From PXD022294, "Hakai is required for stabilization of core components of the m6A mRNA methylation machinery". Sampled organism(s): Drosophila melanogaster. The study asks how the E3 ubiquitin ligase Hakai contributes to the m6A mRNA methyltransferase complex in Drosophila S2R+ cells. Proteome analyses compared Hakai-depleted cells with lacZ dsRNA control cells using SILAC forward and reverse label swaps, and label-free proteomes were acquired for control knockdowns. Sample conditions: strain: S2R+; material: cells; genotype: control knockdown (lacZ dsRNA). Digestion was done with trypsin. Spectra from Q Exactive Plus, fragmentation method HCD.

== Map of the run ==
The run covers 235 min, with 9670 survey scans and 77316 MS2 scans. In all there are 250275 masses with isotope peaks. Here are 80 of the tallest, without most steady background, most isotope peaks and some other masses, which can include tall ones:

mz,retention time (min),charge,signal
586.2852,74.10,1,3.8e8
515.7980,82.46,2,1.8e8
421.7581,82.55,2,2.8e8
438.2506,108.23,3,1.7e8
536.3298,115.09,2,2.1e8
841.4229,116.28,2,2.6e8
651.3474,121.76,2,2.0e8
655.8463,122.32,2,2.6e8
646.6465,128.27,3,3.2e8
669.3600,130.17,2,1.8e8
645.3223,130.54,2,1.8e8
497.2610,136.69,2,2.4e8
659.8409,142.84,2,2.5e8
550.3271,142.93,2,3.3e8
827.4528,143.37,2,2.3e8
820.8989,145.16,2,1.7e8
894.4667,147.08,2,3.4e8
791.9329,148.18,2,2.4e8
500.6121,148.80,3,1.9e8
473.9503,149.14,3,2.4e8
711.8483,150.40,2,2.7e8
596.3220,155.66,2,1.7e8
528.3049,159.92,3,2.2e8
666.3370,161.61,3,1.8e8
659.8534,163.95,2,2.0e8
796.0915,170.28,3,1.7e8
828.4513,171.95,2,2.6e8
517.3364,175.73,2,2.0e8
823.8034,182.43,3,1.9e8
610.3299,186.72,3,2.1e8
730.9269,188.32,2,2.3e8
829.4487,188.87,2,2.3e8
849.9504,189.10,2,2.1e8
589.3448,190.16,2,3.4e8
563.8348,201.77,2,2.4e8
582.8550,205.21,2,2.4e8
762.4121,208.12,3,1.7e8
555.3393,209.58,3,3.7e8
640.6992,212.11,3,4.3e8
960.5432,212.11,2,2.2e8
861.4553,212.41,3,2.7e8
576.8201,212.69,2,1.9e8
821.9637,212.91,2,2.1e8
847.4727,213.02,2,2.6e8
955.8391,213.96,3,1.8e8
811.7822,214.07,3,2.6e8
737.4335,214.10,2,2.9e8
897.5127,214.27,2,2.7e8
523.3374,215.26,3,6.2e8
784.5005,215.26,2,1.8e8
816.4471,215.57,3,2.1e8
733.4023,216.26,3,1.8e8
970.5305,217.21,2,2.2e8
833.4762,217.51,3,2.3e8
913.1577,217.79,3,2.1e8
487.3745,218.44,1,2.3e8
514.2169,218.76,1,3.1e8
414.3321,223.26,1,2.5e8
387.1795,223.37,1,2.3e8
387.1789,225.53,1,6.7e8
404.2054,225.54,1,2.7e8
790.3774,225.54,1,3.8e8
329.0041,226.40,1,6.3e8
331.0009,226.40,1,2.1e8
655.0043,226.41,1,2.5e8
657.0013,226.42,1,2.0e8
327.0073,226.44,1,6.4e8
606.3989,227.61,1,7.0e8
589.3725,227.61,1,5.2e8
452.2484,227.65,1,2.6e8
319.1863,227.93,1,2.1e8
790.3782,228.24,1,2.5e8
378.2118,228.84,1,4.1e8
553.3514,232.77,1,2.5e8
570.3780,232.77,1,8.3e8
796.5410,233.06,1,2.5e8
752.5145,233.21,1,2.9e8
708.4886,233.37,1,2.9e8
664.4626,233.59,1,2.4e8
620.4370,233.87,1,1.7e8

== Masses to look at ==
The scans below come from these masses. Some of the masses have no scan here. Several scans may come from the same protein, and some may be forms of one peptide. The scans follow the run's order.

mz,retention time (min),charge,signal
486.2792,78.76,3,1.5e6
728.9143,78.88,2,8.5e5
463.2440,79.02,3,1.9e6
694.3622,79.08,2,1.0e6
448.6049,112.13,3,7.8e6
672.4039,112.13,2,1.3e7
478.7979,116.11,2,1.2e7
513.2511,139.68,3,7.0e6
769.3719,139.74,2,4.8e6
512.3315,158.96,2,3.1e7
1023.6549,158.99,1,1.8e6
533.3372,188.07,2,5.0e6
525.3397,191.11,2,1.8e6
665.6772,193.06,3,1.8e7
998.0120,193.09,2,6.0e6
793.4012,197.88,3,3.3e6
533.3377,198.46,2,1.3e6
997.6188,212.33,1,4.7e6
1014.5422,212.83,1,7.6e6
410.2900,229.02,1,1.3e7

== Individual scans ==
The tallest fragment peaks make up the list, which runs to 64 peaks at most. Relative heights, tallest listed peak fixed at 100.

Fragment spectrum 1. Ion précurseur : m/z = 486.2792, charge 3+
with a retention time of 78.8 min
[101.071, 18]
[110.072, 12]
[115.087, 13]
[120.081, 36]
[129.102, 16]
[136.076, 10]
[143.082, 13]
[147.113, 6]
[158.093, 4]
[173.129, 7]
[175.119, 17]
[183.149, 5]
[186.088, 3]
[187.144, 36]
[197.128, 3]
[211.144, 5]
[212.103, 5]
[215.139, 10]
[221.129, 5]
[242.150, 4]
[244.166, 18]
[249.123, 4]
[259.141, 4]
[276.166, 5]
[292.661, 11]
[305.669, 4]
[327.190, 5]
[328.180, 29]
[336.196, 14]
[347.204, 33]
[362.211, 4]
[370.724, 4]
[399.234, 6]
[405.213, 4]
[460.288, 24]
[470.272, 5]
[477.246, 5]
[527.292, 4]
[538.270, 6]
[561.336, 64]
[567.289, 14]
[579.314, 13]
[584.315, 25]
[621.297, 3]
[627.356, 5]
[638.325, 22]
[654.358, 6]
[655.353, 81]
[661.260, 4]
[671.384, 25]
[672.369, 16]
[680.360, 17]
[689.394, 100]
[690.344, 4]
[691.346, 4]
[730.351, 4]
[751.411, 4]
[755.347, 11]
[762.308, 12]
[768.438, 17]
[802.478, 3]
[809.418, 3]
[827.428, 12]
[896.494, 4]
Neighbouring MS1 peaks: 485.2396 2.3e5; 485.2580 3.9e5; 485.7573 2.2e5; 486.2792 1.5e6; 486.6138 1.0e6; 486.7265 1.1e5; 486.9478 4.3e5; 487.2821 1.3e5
Call: KAQAANAIQTIATR [almost certain, 99%]
Matched peaks: 101.071 imm. Q | 115.087 int AA-CO | 143.082 int AA | 158.093 y1-NH3 | 175.119 y1 | 186.088 int AN | 187.144 int TI-CO | 197.128 int TI-H2O | 215.139 int TI | 242.150 int IQ | 259.141 y2-NH3 | 276.166 y2 | 292.661 b6++ | 328.180 b7++ | 336.196 y6-H2O++ | 347.204 y3 | 399.234 b4 | 460.288 y4 | 470.272 b5 | 561.336 y5 | 567.289 b6-NH3 | 584.315 b6 | 627.356 a7 | 638.325 b7-NH3 | 655.353 b7 | 671.384 y6-H2O | 672.369 y6-NH3 | 689.394 y6 | 751.411 b8-NH3 | 768.438 b8 | 802.478 y7 | 896.494 b9

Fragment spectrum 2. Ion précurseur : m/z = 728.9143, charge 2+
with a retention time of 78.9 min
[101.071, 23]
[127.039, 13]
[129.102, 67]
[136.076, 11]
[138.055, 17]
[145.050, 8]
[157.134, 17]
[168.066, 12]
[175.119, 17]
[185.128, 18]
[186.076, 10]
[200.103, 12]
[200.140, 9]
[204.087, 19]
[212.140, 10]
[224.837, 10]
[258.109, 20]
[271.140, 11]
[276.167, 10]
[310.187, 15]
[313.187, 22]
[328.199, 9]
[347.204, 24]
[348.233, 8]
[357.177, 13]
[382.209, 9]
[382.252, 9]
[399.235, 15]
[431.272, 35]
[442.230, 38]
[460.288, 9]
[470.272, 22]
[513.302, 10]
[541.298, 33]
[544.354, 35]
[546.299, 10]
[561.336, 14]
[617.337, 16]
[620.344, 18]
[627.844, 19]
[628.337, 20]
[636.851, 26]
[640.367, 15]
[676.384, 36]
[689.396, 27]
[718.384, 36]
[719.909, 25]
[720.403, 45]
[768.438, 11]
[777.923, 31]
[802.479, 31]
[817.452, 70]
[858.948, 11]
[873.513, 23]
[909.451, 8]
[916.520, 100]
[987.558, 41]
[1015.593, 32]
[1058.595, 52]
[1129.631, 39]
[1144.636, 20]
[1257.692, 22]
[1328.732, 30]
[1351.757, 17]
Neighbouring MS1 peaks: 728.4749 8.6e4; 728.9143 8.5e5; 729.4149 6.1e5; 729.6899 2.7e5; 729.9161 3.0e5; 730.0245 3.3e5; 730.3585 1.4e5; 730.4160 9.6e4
Same neutral mass as scan 1, in a different charge state and at about the same time. Shared peaks include scan 1's b8, y1, y2, y3, y4, y5, y6 and y7.
Call: KAQAANAIQTIATR [almost certain, 99%]
Matched peaks: 101.071 imm. Q | 175.119 y1 | 200.140 b2 | 271.140 int AQA | 276.167 y2 | 310.187 b3-H2O | 328.199 b3 | 347.204 y3 | 382.209 b4-NH3 | 399.235 b4 | 460.288 y4 | 470.272 b5 | 561.336 y5 | 620.344 y12-H2O++ | 689.396 y6 | 719.909 p-H2O++ | 720.403 p-NH3++ | 768.438 b8 | 802.479 y7 | 873.513 y8 | 987.558 y9 | 1058.595 y10 | 1129.631 y11 | 1257.692 y12 | 1328.732 y13
Probable second peptide in the scan: ALQEVVVTADQRK (2+), giving 185.128 b2 | 313.187 b3 | 431.272 y3 | 442.230 b4 | 541.298 b5 | 546.299 y4 | 617.337 y5 | 640.367 b6 | 718.384 y6 | 817.452 y7 | 916.520 y8 | 1015.593 y9 | 1144.636 y10

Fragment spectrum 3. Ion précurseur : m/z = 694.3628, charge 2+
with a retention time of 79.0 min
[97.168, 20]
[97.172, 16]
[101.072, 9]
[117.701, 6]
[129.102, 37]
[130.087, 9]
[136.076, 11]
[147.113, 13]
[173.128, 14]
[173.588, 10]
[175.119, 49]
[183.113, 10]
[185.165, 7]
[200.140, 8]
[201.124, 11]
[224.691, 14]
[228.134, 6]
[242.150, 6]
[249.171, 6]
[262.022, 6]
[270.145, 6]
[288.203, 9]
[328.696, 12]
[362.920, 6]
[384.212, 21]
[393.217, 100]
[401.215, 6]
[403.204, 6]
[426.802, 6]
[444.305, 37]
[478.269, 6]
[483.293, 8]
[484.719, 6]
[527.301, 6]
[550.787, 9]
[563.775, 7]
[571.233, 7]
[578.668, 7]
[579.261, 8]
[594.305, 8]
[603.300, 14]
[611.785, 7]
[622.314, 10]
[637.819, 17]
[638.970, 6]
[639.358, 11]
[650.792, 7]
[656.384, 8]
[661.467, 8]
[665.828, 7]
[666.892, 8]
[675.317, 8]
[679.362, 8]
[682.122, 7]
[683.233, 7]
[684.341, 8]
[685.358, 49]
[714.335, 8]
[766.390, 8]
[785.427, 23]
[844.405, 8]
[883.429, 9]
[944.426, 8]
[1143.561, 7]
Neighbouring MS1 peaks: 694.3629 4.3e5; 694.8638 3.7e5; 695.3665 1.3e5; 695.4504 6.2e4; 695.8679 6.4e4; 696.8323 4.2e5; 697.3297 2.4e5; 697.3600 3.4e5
Call: LSSSLDEPDRLR [almost certain, 99%]
Matched peaks: 173.128 a2 | 175.119 y1 | 183.113 b2-H2O | 201.124 b2 | 270.145 b3-H2O | 288.203 y2 | 384.212 y6-H2O++ | 393.217 y6++ | 444.305 y3 | 550.787 y9++ | 594.305 y10++ | 603.300 b6 | 637.819 y11++ | 639.358 y5-NH3 | 656.384 y5 | 685.358 p-H2O++ | 714.335 b7-H2O | 785.427 y6 | 883.429 y7-NH3 | 944.426 b9

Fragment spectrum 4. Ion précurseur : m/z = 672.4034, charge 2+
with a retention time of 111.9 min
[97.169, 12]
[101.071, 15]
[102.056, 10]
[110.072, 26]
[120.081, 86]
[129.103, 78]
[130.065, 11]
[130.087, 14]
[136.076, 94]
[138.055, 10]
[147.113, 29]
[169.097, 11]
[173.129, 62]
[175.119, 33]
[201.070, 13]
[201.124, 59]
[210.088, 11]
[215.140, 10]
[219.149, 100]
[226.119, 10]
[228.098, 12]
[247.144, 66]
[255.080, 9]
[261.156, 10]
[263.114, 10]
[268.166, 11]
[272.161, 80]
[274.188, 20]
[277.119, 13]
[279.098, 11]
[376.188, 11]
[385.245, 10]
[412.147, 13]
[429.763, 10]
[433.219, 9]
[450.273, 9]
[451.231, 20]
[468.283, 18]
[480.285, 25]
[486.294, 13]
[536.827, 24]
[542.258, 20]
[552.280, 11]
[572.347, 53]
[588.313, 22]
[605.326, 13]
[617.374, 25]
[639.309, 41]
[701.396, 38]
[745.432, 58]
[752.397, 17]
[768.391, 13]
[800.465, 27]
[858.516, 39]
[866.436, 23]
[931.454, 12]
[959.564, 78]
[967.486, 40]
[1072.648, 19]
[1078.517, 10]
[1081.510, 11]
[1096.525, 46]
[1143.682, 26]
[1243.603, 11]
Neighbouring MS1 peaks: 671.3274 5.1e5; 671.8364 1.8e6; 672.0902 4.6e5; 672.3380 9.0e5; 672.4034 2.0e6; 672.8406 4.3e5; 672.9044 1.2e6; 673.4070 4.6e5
Call: SIALTIQSINKR [almost certain, 99%]
Matched peaks: 101.071 imm. Q | 173.129 a2 | 175.119 y1 | 201.124 b2 | 272.161 b3 | 385.245 b4 | 429.763 y7++ | 468.283 b5-H2O | 480.285 y8++ | 486.294 b5 | 536.827 y9++ | 572.347 y10++ | 617.374 y5 | 745.432 y6 | 858.516 y7 | 959.564 y8 | 1072.648 y9 | 1143.682 y10

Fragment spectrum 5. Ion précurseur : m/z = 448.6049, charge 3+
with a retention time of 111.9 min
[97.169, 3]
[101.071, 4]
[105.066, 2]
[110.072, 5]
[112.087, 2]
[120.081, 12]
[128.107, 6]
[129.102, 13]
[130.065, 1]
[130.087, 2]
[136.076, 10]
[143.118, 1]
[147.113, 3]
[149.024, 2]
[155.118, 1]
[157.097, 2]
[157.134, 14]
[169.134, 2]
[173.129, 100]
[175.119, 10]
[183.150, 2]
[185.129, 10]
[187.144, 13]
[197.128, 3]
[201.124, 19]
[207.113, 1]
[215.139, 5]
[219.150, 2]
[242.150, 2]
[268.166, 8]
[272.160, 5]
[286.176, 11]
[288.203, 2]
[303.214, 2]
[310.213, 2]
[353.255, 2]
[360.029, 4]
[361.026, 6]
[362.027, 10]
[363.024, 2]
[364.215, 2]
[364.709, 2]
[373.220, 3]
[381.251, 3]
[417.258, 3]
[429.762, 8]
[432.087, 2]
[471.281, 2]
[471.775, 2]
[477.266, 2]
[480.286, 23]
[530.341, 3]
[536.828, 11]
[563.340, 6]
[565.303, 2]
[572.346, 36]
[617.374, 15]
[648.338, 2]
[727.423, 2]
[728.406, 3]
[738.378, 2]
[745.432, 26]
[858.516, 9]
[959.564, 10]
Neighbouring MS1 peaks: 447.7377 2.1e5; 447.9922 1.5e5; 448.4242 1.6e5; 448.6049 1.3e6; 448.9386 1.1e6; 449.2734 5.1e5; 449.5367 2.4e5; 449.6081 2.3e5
The same neutral mass as scan 4, in a different charge state and at about the same time. Shared peaks include scan 4's y5, y6, y7, y7++, y8, y8++, y9++ and y10++.
Call: SIALTIQSINKR [almost certain, 99%]
Matched peaks: 101.071 imm. Q | 112.087 imm. R-NH3 | 157.134 int IA-CO | 173.129 a2 | 175.119 y1 | 185.129 int IA | 187.144 int LT-CO | 197.128 int LT-H2O | 201.124 b2 | 215.139 int LT | 242.150 int IQ | 268.166 int ALT-H2O | 272.160 b3 | 286.176 int ALT | 303.214 y2 | 364.215 y6-H2O++ | 364.709 y6-NH3++ | 373.220 y6++ | 417.258 y3 | 429.762 y7++ | 471.281 y8-H2O++ | 471.775 y8-NH3++ | 480.286 y8++ | 530.341 y4 | 536.828 y9++ | 563.340 y10-H2O++ | 572.346 y10++ | 617.374 y5 | 728.406 y6-NH3 | 745.432 y6 | 858.516 y7 | 959.564 y8

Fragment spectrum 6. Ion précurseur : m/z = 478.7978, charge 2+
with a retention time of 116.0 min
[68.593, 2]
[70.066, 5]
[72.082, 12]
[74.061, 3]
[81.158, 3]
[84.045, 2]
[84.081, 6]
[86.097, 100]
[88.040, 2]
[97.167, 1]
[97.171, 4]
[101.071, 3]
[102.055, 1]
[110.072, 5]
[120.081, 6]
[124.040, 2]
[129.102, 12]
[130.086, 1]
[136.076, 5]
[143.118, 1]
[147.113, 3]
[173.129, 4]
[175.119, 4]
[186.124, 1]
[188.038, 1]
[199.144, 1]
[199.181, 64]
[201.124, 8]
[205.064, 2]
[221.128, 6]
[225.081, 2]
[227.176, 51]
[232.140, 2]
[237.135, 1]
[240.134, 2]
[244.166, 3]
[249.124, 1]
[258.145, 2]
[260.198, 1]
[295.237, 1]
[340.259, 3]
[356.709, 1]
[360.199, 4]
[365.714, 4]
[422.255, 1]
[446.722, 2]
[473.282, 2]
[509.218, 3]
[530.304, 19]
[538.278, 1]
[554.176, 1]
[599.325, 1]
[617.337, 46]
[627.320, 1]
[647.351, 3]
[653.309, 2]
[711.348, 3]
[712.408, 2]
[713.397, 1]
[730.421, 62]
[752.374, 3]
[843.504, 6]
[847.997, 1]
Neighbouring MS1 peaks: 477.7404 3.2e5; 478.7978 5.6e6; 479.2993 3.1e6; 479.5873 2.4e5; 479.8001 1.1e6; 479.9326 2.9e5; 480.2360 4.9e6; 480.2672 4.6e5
Call: LLLSGLQGR [almost certain, 99%]
Matched peaks: 84.045 imm. Q-NH3 | 86.097 imm. L/I | 101.071 imm. Q | 173.129 int LS-CO | 175.119 y1 | 199.181 a2 | 201.124 int LS | 227.176 b2 | 232.140 y2 | 240.134 int LSG-H2O | 258.145 int LSG | 340.259 b3 | 356.709 y7-H2O++ | 360.199 y3 | 365.714 y7++ | 422.255 y8++ | 473.282 y4 | 530.304 y5 | 599.325 y6-H2O | 617.337 y6 | 712.408 y7-H2O | 713.397 y7-NH3 | 730.421 y7 | 843.504 y8

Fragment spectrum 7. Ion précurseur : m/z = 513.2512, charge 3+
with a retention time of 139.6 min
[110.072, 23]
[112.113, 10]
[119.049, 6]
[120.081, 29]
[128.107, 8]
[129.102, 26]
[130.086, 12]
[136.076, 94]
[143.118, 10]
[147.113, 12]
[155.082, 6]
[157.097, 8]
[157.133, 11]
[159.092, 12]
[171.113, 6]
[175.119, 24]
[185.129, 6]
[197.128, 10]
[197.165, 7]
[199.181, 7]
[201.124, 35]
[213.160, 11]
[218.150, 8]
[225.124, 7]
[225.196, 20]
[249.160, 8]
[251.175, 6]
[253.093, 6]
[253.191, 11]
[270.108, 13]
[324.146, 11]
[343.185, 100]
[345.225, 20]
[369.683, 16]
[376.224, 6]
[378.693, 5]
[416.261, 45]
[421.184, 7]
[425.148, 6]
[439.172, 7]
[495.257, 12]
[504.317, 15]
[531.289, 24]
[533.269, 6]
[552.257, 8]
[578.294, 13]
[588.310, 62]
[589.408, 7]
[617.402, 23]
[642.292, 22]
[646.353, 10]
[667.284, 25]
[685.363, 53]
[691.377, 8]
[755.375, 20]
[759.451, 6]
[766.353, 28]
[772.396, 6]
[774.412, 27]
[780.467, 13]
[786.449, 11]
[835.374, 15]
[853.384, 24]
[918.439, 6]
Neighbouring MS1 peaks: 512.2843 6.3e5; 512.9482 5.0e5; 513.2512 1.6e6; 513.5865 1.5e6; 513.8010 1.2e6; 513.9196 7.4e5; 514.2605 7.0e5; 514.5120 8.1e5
Call: DLWHDVSPGDAGIR [almost certain, 99%]
Matched peaks: 110.072 imm. H | 143.118 int GI-CO | 155.082 int PG | 159.092 imm. W | 171.113 int GI | 175.119 y1 | 201.124 a2 | 253.093 int HD | 270.108 int PGD | 324.146 int WH | 343.185 y7++ | 345.225 y3 | 416.261 y4 | 439.172 int WHD | 531.289 y5 | 552.257 b4 | 588.310 y6 | 667.284 b5 | 685.363 y7 | 755.375 y8-NH3 | 766.353 b6 | 772.396 y8 | 835.374 b7-H2O | 853.384 b7

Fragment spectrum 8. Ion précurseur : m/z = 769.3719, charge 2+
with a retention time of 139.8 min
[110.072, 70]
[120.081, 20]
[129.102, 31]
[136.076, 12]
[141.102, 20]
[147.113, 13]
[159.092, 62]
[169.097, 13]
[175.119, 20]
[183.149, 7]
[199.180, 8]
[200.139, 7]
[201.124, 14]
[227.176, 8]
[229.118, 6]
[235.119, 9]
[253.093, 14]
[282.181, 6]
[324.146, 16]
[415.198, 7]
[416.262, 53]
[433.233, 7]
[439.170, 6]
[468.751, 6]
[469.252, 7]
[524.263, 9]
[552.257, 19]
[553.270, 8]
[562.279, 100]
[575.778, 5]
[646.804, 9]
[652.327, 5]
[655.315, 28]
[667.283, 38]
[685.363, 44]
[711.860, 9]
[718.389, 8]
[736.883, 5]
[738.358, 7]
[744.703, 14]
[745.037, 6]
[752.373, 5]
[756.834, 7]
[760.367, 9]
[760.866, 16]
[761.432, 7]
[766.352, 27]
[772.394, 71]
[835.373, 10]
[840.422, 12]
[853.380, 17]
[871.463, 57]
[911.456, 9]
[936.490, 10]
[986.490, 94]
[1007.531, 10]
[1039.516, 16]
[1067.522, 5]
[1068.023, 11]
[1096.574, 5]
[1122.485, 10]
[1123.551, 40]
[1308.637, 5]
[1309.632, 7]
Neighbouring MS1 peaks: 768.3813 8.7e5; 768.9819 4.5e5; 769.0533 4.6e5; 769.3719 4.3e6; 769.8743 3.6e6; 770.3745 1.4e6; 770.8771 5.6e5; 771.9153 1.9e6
Same neutral mass as scan 7, in a different charge state and at about the same time. Shared peaks include that scan's b4, b5, b6, b7, y1, y4, y7 and y8.
Call: DLWHDVSPGDAGIR [almost certain, 99%]
Matched peaks: 110.072 imm. H | 159.092 imm. W | 175.119 y1 | 201.124 a2 | 229.118 b2 | 253.093 int HD | 324.146 int WH | 415.198 b3 | 416.262 y4 | 439.170 int WHD | 524.263 a4 | 552.257 b4 | 553.270 y11-H2O++ | 562.279 y11++ | 646.804 y12-NH3++ | 655.315 y12++ | 667.283 b5 | 685.363 y7 | 711.860 y13++ | 738.358 a6 | 760.367 p-H2O++ | 760.866 p-NH3++ | 766.352 b6 | 772.394 y8 | 835.373 b7-H2O | 853.380 b7 | 871.463 y9 | 986.490 y10 | 1122.485 b10 | 1123.551 y11 | 1309.632 y12
Probable second peptide in the scan: HPLQELFAAEQGAAGQHLEEK (3+), giving 147.113 y1 | 235.119 b2 | 718.389 b6 | 840.422 y7 | 911.456 y8 | 936.490 b8 | 1007.531 b9 | 1039.516 y10

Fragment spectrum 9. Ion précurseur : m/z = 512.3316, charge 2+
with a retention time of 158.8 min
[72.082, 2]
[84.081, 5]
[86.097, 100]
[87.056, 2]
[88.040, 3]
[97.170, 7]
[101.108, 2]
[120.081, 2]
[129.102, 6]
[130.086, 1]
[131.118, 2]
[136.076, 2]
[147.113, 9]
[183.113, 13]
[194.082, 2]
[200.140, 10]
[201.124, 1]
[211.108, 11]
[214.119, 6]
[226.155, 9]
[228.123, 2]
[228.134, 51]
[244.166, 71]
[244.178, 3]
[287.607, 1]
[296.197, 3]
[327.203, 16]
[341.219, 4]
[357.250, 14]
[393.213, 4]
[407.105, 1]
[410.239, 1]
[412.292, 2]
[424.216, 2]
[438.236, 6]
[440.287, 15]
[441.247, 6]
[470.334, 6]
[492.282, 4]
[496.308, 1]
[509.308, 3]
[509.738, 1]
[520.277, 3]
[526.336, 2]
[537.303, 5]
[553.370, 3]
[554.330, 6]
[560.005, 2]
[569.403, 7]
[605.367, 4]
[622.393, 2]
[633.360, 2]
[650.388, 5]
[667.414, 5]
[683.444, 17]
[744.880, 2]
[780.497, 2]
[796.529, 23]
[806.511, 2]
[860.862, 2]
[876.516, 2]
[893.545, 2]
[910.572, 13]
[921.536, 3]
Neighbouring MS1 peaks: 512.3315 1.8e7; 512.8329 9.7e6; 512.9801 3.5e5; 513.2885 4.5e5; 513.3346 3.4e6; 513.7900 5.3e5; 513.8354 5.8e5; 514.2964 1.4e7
Call: LNLNVIIPK [almost certain, 99%]
Matched peaks: 72.082 imm. V | 84.081 imm. K-NH3 | 86.097 imm. L/I | 87.056 imm. N | 101.108 imm. K | 129.102 y1-H2O | 130.086 y1-NH3 | 147.113 y1 | 200.140 a2 | 211.108 b2-NH3 | 214.119 int NV | 226.155 y2-H2O | 228.134 b2 | 244.166 y2 | 327.203 int LNV | 341.219 b3 | 357.250 y3 | 438.236 b4-NH3 | 440.287 int LNVI | 441.247 int NLNV | 470.334 y4 | 526.336 a5 | 537.303 b5-NH3 | 554.330 b5 | 569.403 y5 | 650.388 b6-NH3 | 667.414 b6 | 683.444 y6 | 780.497 b7 | 796.529 y7 | 893.545 y8-NH3 | 910.572 y8

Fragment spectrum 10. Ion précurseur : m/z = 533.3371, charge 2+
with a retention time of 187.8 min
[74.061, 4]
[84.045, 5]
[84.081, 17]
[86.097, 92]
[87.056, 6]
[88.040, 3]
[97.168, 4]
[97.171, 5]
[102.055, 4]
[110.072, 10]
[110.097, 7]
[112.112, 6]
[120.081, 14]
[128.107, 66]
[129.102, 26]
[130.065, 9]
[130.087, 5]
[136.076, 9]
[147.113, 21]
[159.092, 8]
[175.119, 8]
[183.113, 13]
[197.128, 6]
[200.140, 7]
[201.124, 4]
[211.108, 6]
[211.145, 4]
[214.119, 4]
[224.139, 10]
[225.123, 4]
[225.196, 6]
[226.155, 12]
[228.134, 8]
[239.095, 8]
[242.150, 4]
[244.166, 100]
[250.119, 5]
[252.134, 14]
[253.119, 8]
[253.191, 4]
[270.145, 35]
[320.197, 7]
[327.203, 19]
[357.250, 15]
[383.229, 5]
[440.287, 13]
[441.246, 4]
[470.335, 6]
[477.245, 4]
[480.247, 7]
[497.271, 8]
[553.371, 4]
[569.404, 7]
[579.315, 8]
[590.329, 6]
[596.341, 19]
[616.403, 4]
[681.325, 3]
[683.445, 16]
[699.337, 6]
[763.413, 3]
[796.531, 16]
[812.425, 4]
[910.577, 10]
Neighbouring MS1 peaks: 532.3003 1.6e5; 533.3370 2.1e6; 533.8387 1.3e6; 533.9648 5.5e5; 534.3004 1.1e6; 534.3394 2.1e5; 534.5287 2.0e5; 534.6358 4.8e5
Compared with scan 9, the neutral mass is about 42.01 Da heavier. Shared peaks include scan 9's y1, y2, y3, y4, y5, y6, y7 and y8. Moved by the same mass: scan 9's b2 to 270.145, b3 to 383.229, b5 to 596.341.
Call: [Acetyl]-LNLNVIIPK [highly likely, 85%]; else none of these [less likely, 15%]
Matched peaks: 84.081 imm. K-NH3 | 86.097 imm. L/I | 87.056 imm. N | 128.107 a1 | 129.102 y1-H2O | 130.087 y1-NH3 | 147.113 y1 | 200.140 int NL-CO | 211.145 int IP | 214.119 int NV | 226.155 y2-H2O | 228.134 int NL | 242.150 a2 | 244.166 y2 | 252.134 b2-H2O | 253.119 b2-NH3 | 270.145 b2 | 327.203 int LNV | 357.250 y3 | 383.229 b3 | 440.287 int LNVI | 441.246 int NLNV | 470.335 y4 | 480.247 b4-NH3 | 497.271 b4 | 569.404 y5 | 579.315 b5-NH3 | 596.341 b5 | 683.445 y6 | 796.531 y7 | 910.577 y8

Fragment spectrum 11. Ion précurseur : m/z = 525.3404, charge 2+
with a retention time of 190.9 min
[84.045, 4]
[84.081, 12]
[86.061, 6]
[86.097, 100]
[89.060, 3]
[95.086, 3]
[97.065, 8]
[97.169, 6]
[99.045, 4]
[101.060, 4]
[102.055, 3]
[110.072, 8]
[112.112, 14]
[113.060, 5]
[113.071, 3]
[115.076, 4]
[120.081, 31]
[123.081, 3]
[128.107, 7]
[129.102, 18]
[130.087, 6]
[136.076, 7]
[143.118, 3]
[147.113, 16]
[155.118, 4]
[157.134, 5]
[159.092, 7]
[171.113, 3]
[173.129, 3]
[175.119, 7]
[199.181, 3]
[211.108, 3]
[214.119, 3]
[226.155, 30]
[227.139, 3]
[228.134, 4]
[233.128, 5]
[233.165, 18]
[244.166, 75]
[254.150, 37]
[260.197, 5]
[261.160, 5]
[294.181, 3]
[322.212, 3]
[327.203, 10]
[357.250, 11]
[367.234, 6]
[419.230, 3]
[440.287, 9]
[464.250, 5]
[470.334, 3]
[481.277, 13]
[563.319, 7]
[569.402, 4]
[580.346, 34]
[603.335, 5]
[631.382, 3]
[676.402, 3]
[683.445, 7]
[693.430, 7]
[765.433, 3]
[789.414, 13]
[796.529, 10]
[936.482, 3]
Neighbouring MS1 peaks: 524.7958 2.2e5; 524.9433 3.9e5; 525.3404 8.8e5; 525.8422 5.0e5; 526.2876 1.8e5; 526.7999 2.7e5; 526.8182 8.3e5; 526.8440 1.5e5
Against scan 9, the neutral mass is about 26.02 Da heavier. Shared peaks include scan 9's y1, y2, y3, y4, y5, y6 and y7. Shifted by that mass: that scan's b2 to 254.150, b3 to 367.234, b5 to 580.346, b6 to 693.430.
Call: [Delta:H(2)C(2)]-LNLNVIIPK [highly likely, 90%]
Matched peaks: 84.081 imm. K-NH3 | 86.097 imm. L/I | 112.112 a1 | 129.102 y1-H2O | 130.087 y1-NH3 | 147.113 y1 | 214.119 int NV | 226.155 a2 | 227.139 y2-NH3 | 228.134 int NL | 244.166 y2 | 254.150 b2 | 327.203 int LNV | 357.250 y3 | 367.234 b3 | 440.287 int LNVI | 464.250 b4-NH3 | 470.334 y4 | 481.277 b4 | 563.319 b5-NH3 | 569.402 y5 | 580.346 b5 | 676.402 b6-NH3 | 683.445 y6 | 693.430 b6 | 796.529 y7

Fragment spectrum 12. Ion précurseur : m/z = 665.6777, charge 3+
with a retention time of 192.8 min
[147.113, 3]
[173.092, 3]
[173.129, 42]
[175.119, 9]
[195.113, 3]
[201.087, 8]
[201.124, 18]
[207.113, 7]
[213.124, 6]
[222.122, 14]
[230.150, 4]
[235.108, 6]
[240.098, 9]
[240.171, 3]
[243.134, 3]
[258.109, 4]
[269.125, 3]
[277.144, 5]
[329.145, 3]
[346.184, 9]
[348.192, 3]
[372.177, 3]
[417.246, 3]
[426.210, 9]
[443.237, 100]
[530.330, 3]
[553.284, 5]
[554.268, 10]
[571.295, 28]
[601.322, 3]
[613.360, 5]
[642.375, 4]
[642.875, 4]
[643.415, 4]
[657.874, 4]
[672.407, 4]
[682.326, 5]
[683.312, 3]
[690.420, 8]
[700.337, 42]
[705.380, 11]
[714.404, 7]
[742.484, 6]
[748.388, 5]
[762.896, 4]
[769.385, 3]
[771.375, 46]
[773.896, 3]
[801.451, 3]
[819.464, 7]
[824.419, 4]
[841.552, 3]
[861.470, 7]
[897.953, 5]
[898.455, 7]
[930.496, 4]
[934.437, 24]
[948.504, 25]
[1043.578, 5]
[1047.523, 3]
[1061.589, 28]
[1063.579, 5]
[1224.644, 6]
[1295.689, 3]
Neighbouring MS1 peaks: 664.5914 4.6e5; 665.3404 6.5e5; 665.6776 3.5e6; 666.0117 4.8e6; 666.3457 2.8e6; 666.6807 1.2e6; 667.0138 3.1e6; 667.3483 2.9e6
Call: SLFTKLEELYAEQPGNR [almost certain, 99%]
Matched peaks: 173.092 int AE-CO | 173.129 a2 | 175.119 y1 | 201.087 int AE | 201.124 b2 | 207.113 int YA-CO | 222.122 y4++ | 230.150 int TK | 235.108 int YA | 240.098 int EQ-H2O | 243.134 int LE | 258.109 int EQ | 269.125 int PGN | 329.145 int AEQ | 346.184 y3 | 348.192 b3 | 372.177 int LEE | 426.210 y4-NH3 | 443.237 y4 | 554.268 y5-NH3 | 571.295 y5 | 672.407 b6-H2O | 682.326 y6-H2O | 683.312 y6-NH3 | 690.420 b6 | 700.337 y6 | 771.375 y7 | 773.896 y13++ | 801.451 b7-H2O | 819.464 b7 | 824.419 y14++ | 897.953 y15++ | 898.455 y15++ M+1 | 930.496 b8-H2O | 934.437 y8 | 948.504 b8 | 1043.578 b9-H2O | 1047.523 y9 | 1061.589 b9 | 1224.644 b10 | 1295.689 b11

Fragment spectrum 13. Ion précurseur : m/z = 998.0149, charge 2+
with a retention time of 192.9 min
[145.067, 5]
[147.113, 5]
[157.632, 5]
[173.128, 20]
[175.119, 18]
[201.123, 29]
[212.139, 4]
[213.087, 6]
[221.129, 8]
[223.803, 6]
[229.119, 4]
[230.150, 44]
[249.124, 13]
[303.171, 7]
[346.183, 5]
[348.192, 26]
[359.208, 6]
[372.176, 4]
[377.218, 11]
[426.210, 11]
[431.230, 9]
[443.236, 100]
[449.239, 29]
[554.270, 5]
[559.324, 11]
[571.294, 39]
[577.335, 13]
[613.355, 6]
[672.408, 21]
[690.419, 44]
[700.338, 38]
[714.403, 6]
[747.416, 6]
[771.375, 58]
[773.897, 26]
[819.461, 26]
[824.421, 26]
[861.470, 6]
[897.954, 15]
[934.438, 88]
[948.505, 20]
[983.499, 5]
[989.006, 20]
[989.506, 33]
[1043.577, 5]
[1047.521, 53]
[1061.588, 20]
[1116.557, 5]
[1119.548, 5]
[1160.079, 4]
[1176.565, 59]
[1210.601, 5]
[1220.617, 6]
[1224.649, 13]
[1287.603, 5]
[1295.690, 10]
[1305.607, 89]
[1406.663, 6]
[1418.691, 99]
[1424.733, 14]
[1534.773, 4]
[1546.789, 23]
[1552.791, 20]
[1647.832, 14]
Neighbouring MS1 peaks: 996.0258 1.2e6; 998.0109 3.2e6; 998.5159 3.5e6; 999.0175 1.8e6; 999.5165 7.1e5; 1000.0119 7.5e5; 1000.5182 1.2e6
Same neutral mass as scan 12, in a different charge state and at about the same time. Shared peaks include that scan's y5, y6, y7, y8, y9, y13++, y14++ and y15++.
Call: SLFTKLEELYAEQPGNR [almost certain, 99%]
Matched peaks: 173.128 a2 | 175.119 y1 | 201.123 b2 | 212.139 int TK-H2O | 221.129 int FT-CO | 230.150 int TK | 249.124 int FT | 346.183 y3 | 348.192 b3 | 359.208 int FTK-H2O | 372.176 int LEE | 377.218 int FTK | 426.210 y4-NH3 | 431.230 b4-H2O | 443.236 y4 | 449.239 b4 | 554.270 y5-NH3 | 559.324 b5-H2O | 571.294 y5 | 577.335 b5 | 672.408 b6-H2O | 690.419 b6 | 700.338 y6 | 771.375 y7 | 773.897 y13++ | 819.461 b7 | 824.421 y14++ | 897.954 y15++ | 934.438 y8 | 948.505 b8 | 989.006 p-H2O++ | 989.506 p-NH3++ | 1043.577 b9-H2O | 1047.521 y9 | 1061.588 b9 | 1176.565 y10 | 1224.649 b10 | 1287.603 y11-H2O | 1295.690 b11 | 1305.607 y11 | 1418.691 y12 | 1424.733 b12 | 1534.773 b13-H2O | 1546.789 y13 | 1552.791 b13 | 1647.832 y14

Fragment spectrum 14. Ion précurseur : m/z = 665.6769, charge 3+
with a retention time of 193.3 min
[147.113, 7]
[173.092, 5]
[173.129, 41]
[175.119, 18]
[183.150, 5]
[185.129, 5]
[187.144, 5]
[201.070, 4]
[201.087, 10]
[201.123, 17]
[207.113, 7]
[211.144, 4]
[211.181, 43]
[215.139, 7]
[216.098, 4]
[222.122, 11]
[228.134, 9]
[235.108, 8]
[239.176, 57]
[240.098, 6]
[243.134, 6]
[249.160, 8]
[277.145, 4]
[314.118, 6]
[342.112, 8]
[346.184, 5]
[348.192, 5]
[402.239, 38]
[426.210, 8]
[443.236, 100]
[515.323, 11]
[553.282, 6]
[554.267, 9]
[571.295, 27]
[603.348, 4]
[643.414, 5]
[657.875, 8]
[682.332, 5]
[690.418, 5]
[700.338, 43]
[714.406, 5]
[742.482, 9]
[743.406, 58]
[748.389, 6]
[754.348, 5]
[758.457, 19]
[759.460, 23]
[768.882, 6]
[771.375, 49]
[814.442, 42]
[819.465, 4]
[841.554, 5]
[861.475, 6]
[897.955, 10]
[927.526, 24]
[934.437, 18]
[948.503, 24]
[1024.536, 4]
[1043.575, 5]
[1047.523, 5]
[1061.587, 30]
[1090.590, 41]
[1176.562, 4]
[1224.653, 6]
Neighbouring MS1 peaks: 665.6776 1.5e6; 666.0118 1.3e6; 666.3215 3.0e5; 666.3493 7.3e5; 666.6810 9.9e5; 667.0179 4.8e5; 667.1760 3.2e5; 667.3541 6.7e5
The same precursor as scan 12 and at about the same time. Recurring here: that scan's y4, y4++, y5, y6, y7, y8, y9 and y15++.
Call: SLFTKLEELYAEQPGNR [almost certain, 99%]
Matched peaks: 173.092 int AE-CO | 173.129 a2 | 175.119 y1 | 201.087 int AE | 201.123 b2 | 207.113 int YA-CO | 215.139 int LE-CO | 222.122 y4++ | 235.108 int YA | 243.134 int LE | 346.184 y3 | 348.192 b3 | 426.210 y4-NH3 | 443.236 y4 | 554.267 y5-NH3 | 571.295 y5 | 682.332 y6-H2O | 690.418 b6 | 700.338 y6 | 754.348 y7-NH3 | 771.375 y7 | 819.465 b7 | 897.955 y15++ | 934.437 y8 | 948.503 b8 | 1043.575 b9-H2O | 1047.523 y9 | 1061.587 b9 | 1176.562 y10 | 1224.653 b10

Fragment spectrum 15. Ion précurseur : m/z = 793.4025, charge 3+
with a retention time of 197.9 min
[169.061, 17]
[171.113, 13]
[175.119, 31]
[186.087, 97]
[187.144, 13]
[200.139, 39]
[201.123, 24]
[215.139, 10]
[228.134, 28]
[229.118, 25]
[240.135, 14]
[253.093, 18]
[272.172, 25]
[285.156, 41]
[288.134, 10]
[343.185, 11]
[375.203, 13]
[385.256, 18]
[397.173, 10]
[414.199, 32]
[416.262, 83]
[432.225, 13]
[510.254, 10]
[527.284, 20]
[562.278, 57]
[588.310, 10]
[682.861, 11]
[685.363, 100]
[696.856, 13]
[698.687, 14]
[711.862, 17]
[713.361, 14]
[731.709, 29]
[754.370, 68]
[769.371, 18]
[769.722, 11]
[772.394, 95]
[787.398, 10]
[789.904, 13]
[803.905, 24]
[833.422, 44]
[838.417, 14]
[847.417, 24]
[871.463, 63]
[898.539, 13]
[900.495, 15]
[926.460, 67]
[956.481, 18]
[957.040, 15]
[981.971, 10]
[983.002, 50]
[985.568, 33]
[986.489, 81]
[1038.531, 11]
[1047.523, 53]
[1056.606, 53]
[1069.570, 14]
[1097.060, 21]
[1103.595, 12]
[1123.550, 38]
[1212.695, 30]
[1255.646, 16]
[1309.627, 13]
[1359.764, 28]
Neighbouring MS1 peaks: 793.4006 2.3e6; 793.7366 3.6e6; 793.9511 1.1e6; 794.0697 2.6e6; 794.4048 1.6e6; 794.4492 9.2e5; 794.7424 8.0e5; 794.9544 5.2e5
Against scan 7, the neutral mass is about 840.45 Da heavier. Shared peaks include scan 7's y1, y4, y6, y7, y7++ and y8.
Call: ANVELWKDLWHDVSPGDAGIR [almost certain, 99%]
Matched peaks: 169.061 b2-NH3 | 171.113 int GI | 175.119 y1 | 186.087 b2 | 201.123 int VE-CO | 229.118 int VE | 253.093 int HD | 285.156 b3 | 343.185 y7++ | 397.173 b4-NH3 | 414.199 b4 | 416.262 y4 | 510.254 b5-NH3 | 527.284 b5 | 562.278 y11++ | 588.310 y6 | 685.363 y7 | 696.856 b11++ | 698.687 y18+++ | 711.862 y13++ | 713.361 b6 | 731.709 y19+++ | 754.370 b12++ | 769.371 y14++ | 769.722 y20+++ | 772.394 y8 | 787.398 p-H2O+++ | 803.905 b13++ | 833.422 y15++ | 838.417 b14-H2O++ | 847.417 b14++ | 871.463 y9 | 926.460 y16++ | 956.481 b8 | 981.971 b17++ | 983.002 y17++ | 986.489 y10 | 1047.523 y18++ | 1069.570 b9 | 1097.060 y19++ | 1123.550 y11 | 1255.646 b10 | 1309.627 y12

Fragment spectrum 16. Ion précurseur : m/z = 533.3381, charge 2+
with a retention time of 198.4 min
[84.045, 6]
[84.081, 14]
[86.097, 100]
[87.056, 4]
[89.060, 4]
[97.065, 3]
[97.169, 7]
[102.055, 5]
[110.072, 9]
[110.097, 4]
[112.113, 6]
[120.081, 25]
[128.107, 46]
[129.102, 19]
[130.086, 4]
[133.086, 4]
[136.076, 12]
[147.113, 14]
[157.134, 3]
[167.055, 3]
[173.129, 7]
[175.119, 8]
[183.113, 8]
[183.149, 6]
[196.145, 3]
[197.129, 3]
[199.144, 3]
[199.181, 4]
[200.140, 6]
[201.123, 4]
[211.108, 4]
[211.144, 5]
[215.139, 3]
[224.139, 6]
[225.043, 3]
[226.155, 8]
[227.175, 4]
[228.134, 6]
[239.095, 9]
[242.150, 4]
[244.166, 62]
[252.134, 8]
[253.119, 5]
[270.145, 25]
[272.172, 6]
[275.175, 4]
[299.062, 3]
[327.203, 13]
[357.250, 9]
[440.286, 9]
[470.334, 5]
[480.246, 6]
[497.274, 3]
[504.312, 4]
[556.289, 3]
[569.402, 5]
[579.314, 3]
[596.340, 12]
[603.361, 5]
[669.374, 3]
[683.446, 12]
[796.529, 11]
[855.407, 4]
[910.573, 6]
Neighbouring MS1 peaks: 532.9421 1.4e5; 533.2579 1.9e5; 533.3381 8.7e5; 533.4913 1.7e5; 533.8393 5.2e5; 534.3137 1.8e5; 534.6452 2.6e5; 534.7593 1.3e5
Same precursor as scan 10, but 11 min later. The peaks in common include that scan's y1, y2, y3, y4, y5, y6, y7 and y8.
Call: [Acetyl]-LNLNVIIPK [more likely than not, 80%]; else none of these [less likely, 20%]
Matched peaks: 84.081 imm. K-NH3 | 86.097 imm. L/I | 87.056 imm. N | 128.107 a1 | 129.102 y1-H2O | 130.086 y1-NH3 | 147.113 y1 | 183.149 int IP-CO | 199.181 int II-CO | 200.140 int NL-CO | 211.144 int IP | 226.155 y2-H2O | 227.175 int II | 228.134 int NL | 242.150 a2 | 244.166 y2 | 252.134 b2-H2O | 253.119 b2-NH3 | 270.145 b2 | 327.203 int LNV | 357.250 y3 | 440.286 int LNVI | 470.334 y4 | 480.246 b4-NH3 | 497.274 b4 | 569.402 y5 | 579.314 b5-NH3 | 596.340 b5 | 683.446 y6 | 796.529 y7 | 910.573 y8

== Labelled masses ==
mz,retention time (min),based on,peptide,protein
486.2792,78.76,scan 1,KAQAANAIQTIATR,CG8858
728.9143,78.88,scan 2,KAQAANAIQTIATR,CG8858
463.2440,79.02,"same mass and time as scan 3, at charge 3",LSSSLDEPDRLR,CG8858
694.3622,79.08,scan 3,LSSSLDEPDRLR,CG8858
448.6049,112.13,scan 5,SIALTIQSINKR,CG8858
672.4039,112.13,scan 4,SIALTIQSINKR,CG8858
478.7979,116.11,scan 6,LLLSGLQGR,CG8858
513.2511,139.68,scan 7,DLWHDVSPGDAGIR,CG8858
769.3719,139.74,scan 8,DLWHDVSPGDAGIR,CG8858
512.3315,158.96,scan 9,LNLNVIIPK,CG8858
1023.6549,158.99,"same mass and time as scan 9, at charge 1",LNLNVIIPK,CG8858
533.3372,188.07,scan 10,[Acetyl]-LNLNVIIPK,CG8858
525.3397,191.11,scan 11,[Delta:H(2)C(2)]-LNLNVIIPK,CG8858
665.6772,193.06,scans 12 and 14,SLFTKLEELYAEQPGNR,CG8858
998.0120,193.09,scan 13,SLFTKLEELYAEQPGNR,CG8858
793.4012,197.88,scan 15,ANVELWKDLWHDVSPGDAGIR,CG8858
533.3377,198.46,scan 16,[Acetyl]-LNLNVIIPK (uncertain),"CG8858, if the peptide is right"
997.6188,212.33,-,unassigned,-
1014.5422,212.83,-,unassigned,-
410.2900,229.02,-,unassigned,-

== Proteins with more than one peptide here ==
- Scans 1, 2, 3, 4, 5, 6, 7, 8, 9, 10, 11, 12, 13, 14 and 15: 8 peptides of Proteasome-associated protein ECM29 homolog (CG8858, Q9V677). These scans cover residues 1462-1490, 1520-1549, 1562-1587 and 1591-1599 of its 1890 residues. Scan 16 may belong here too.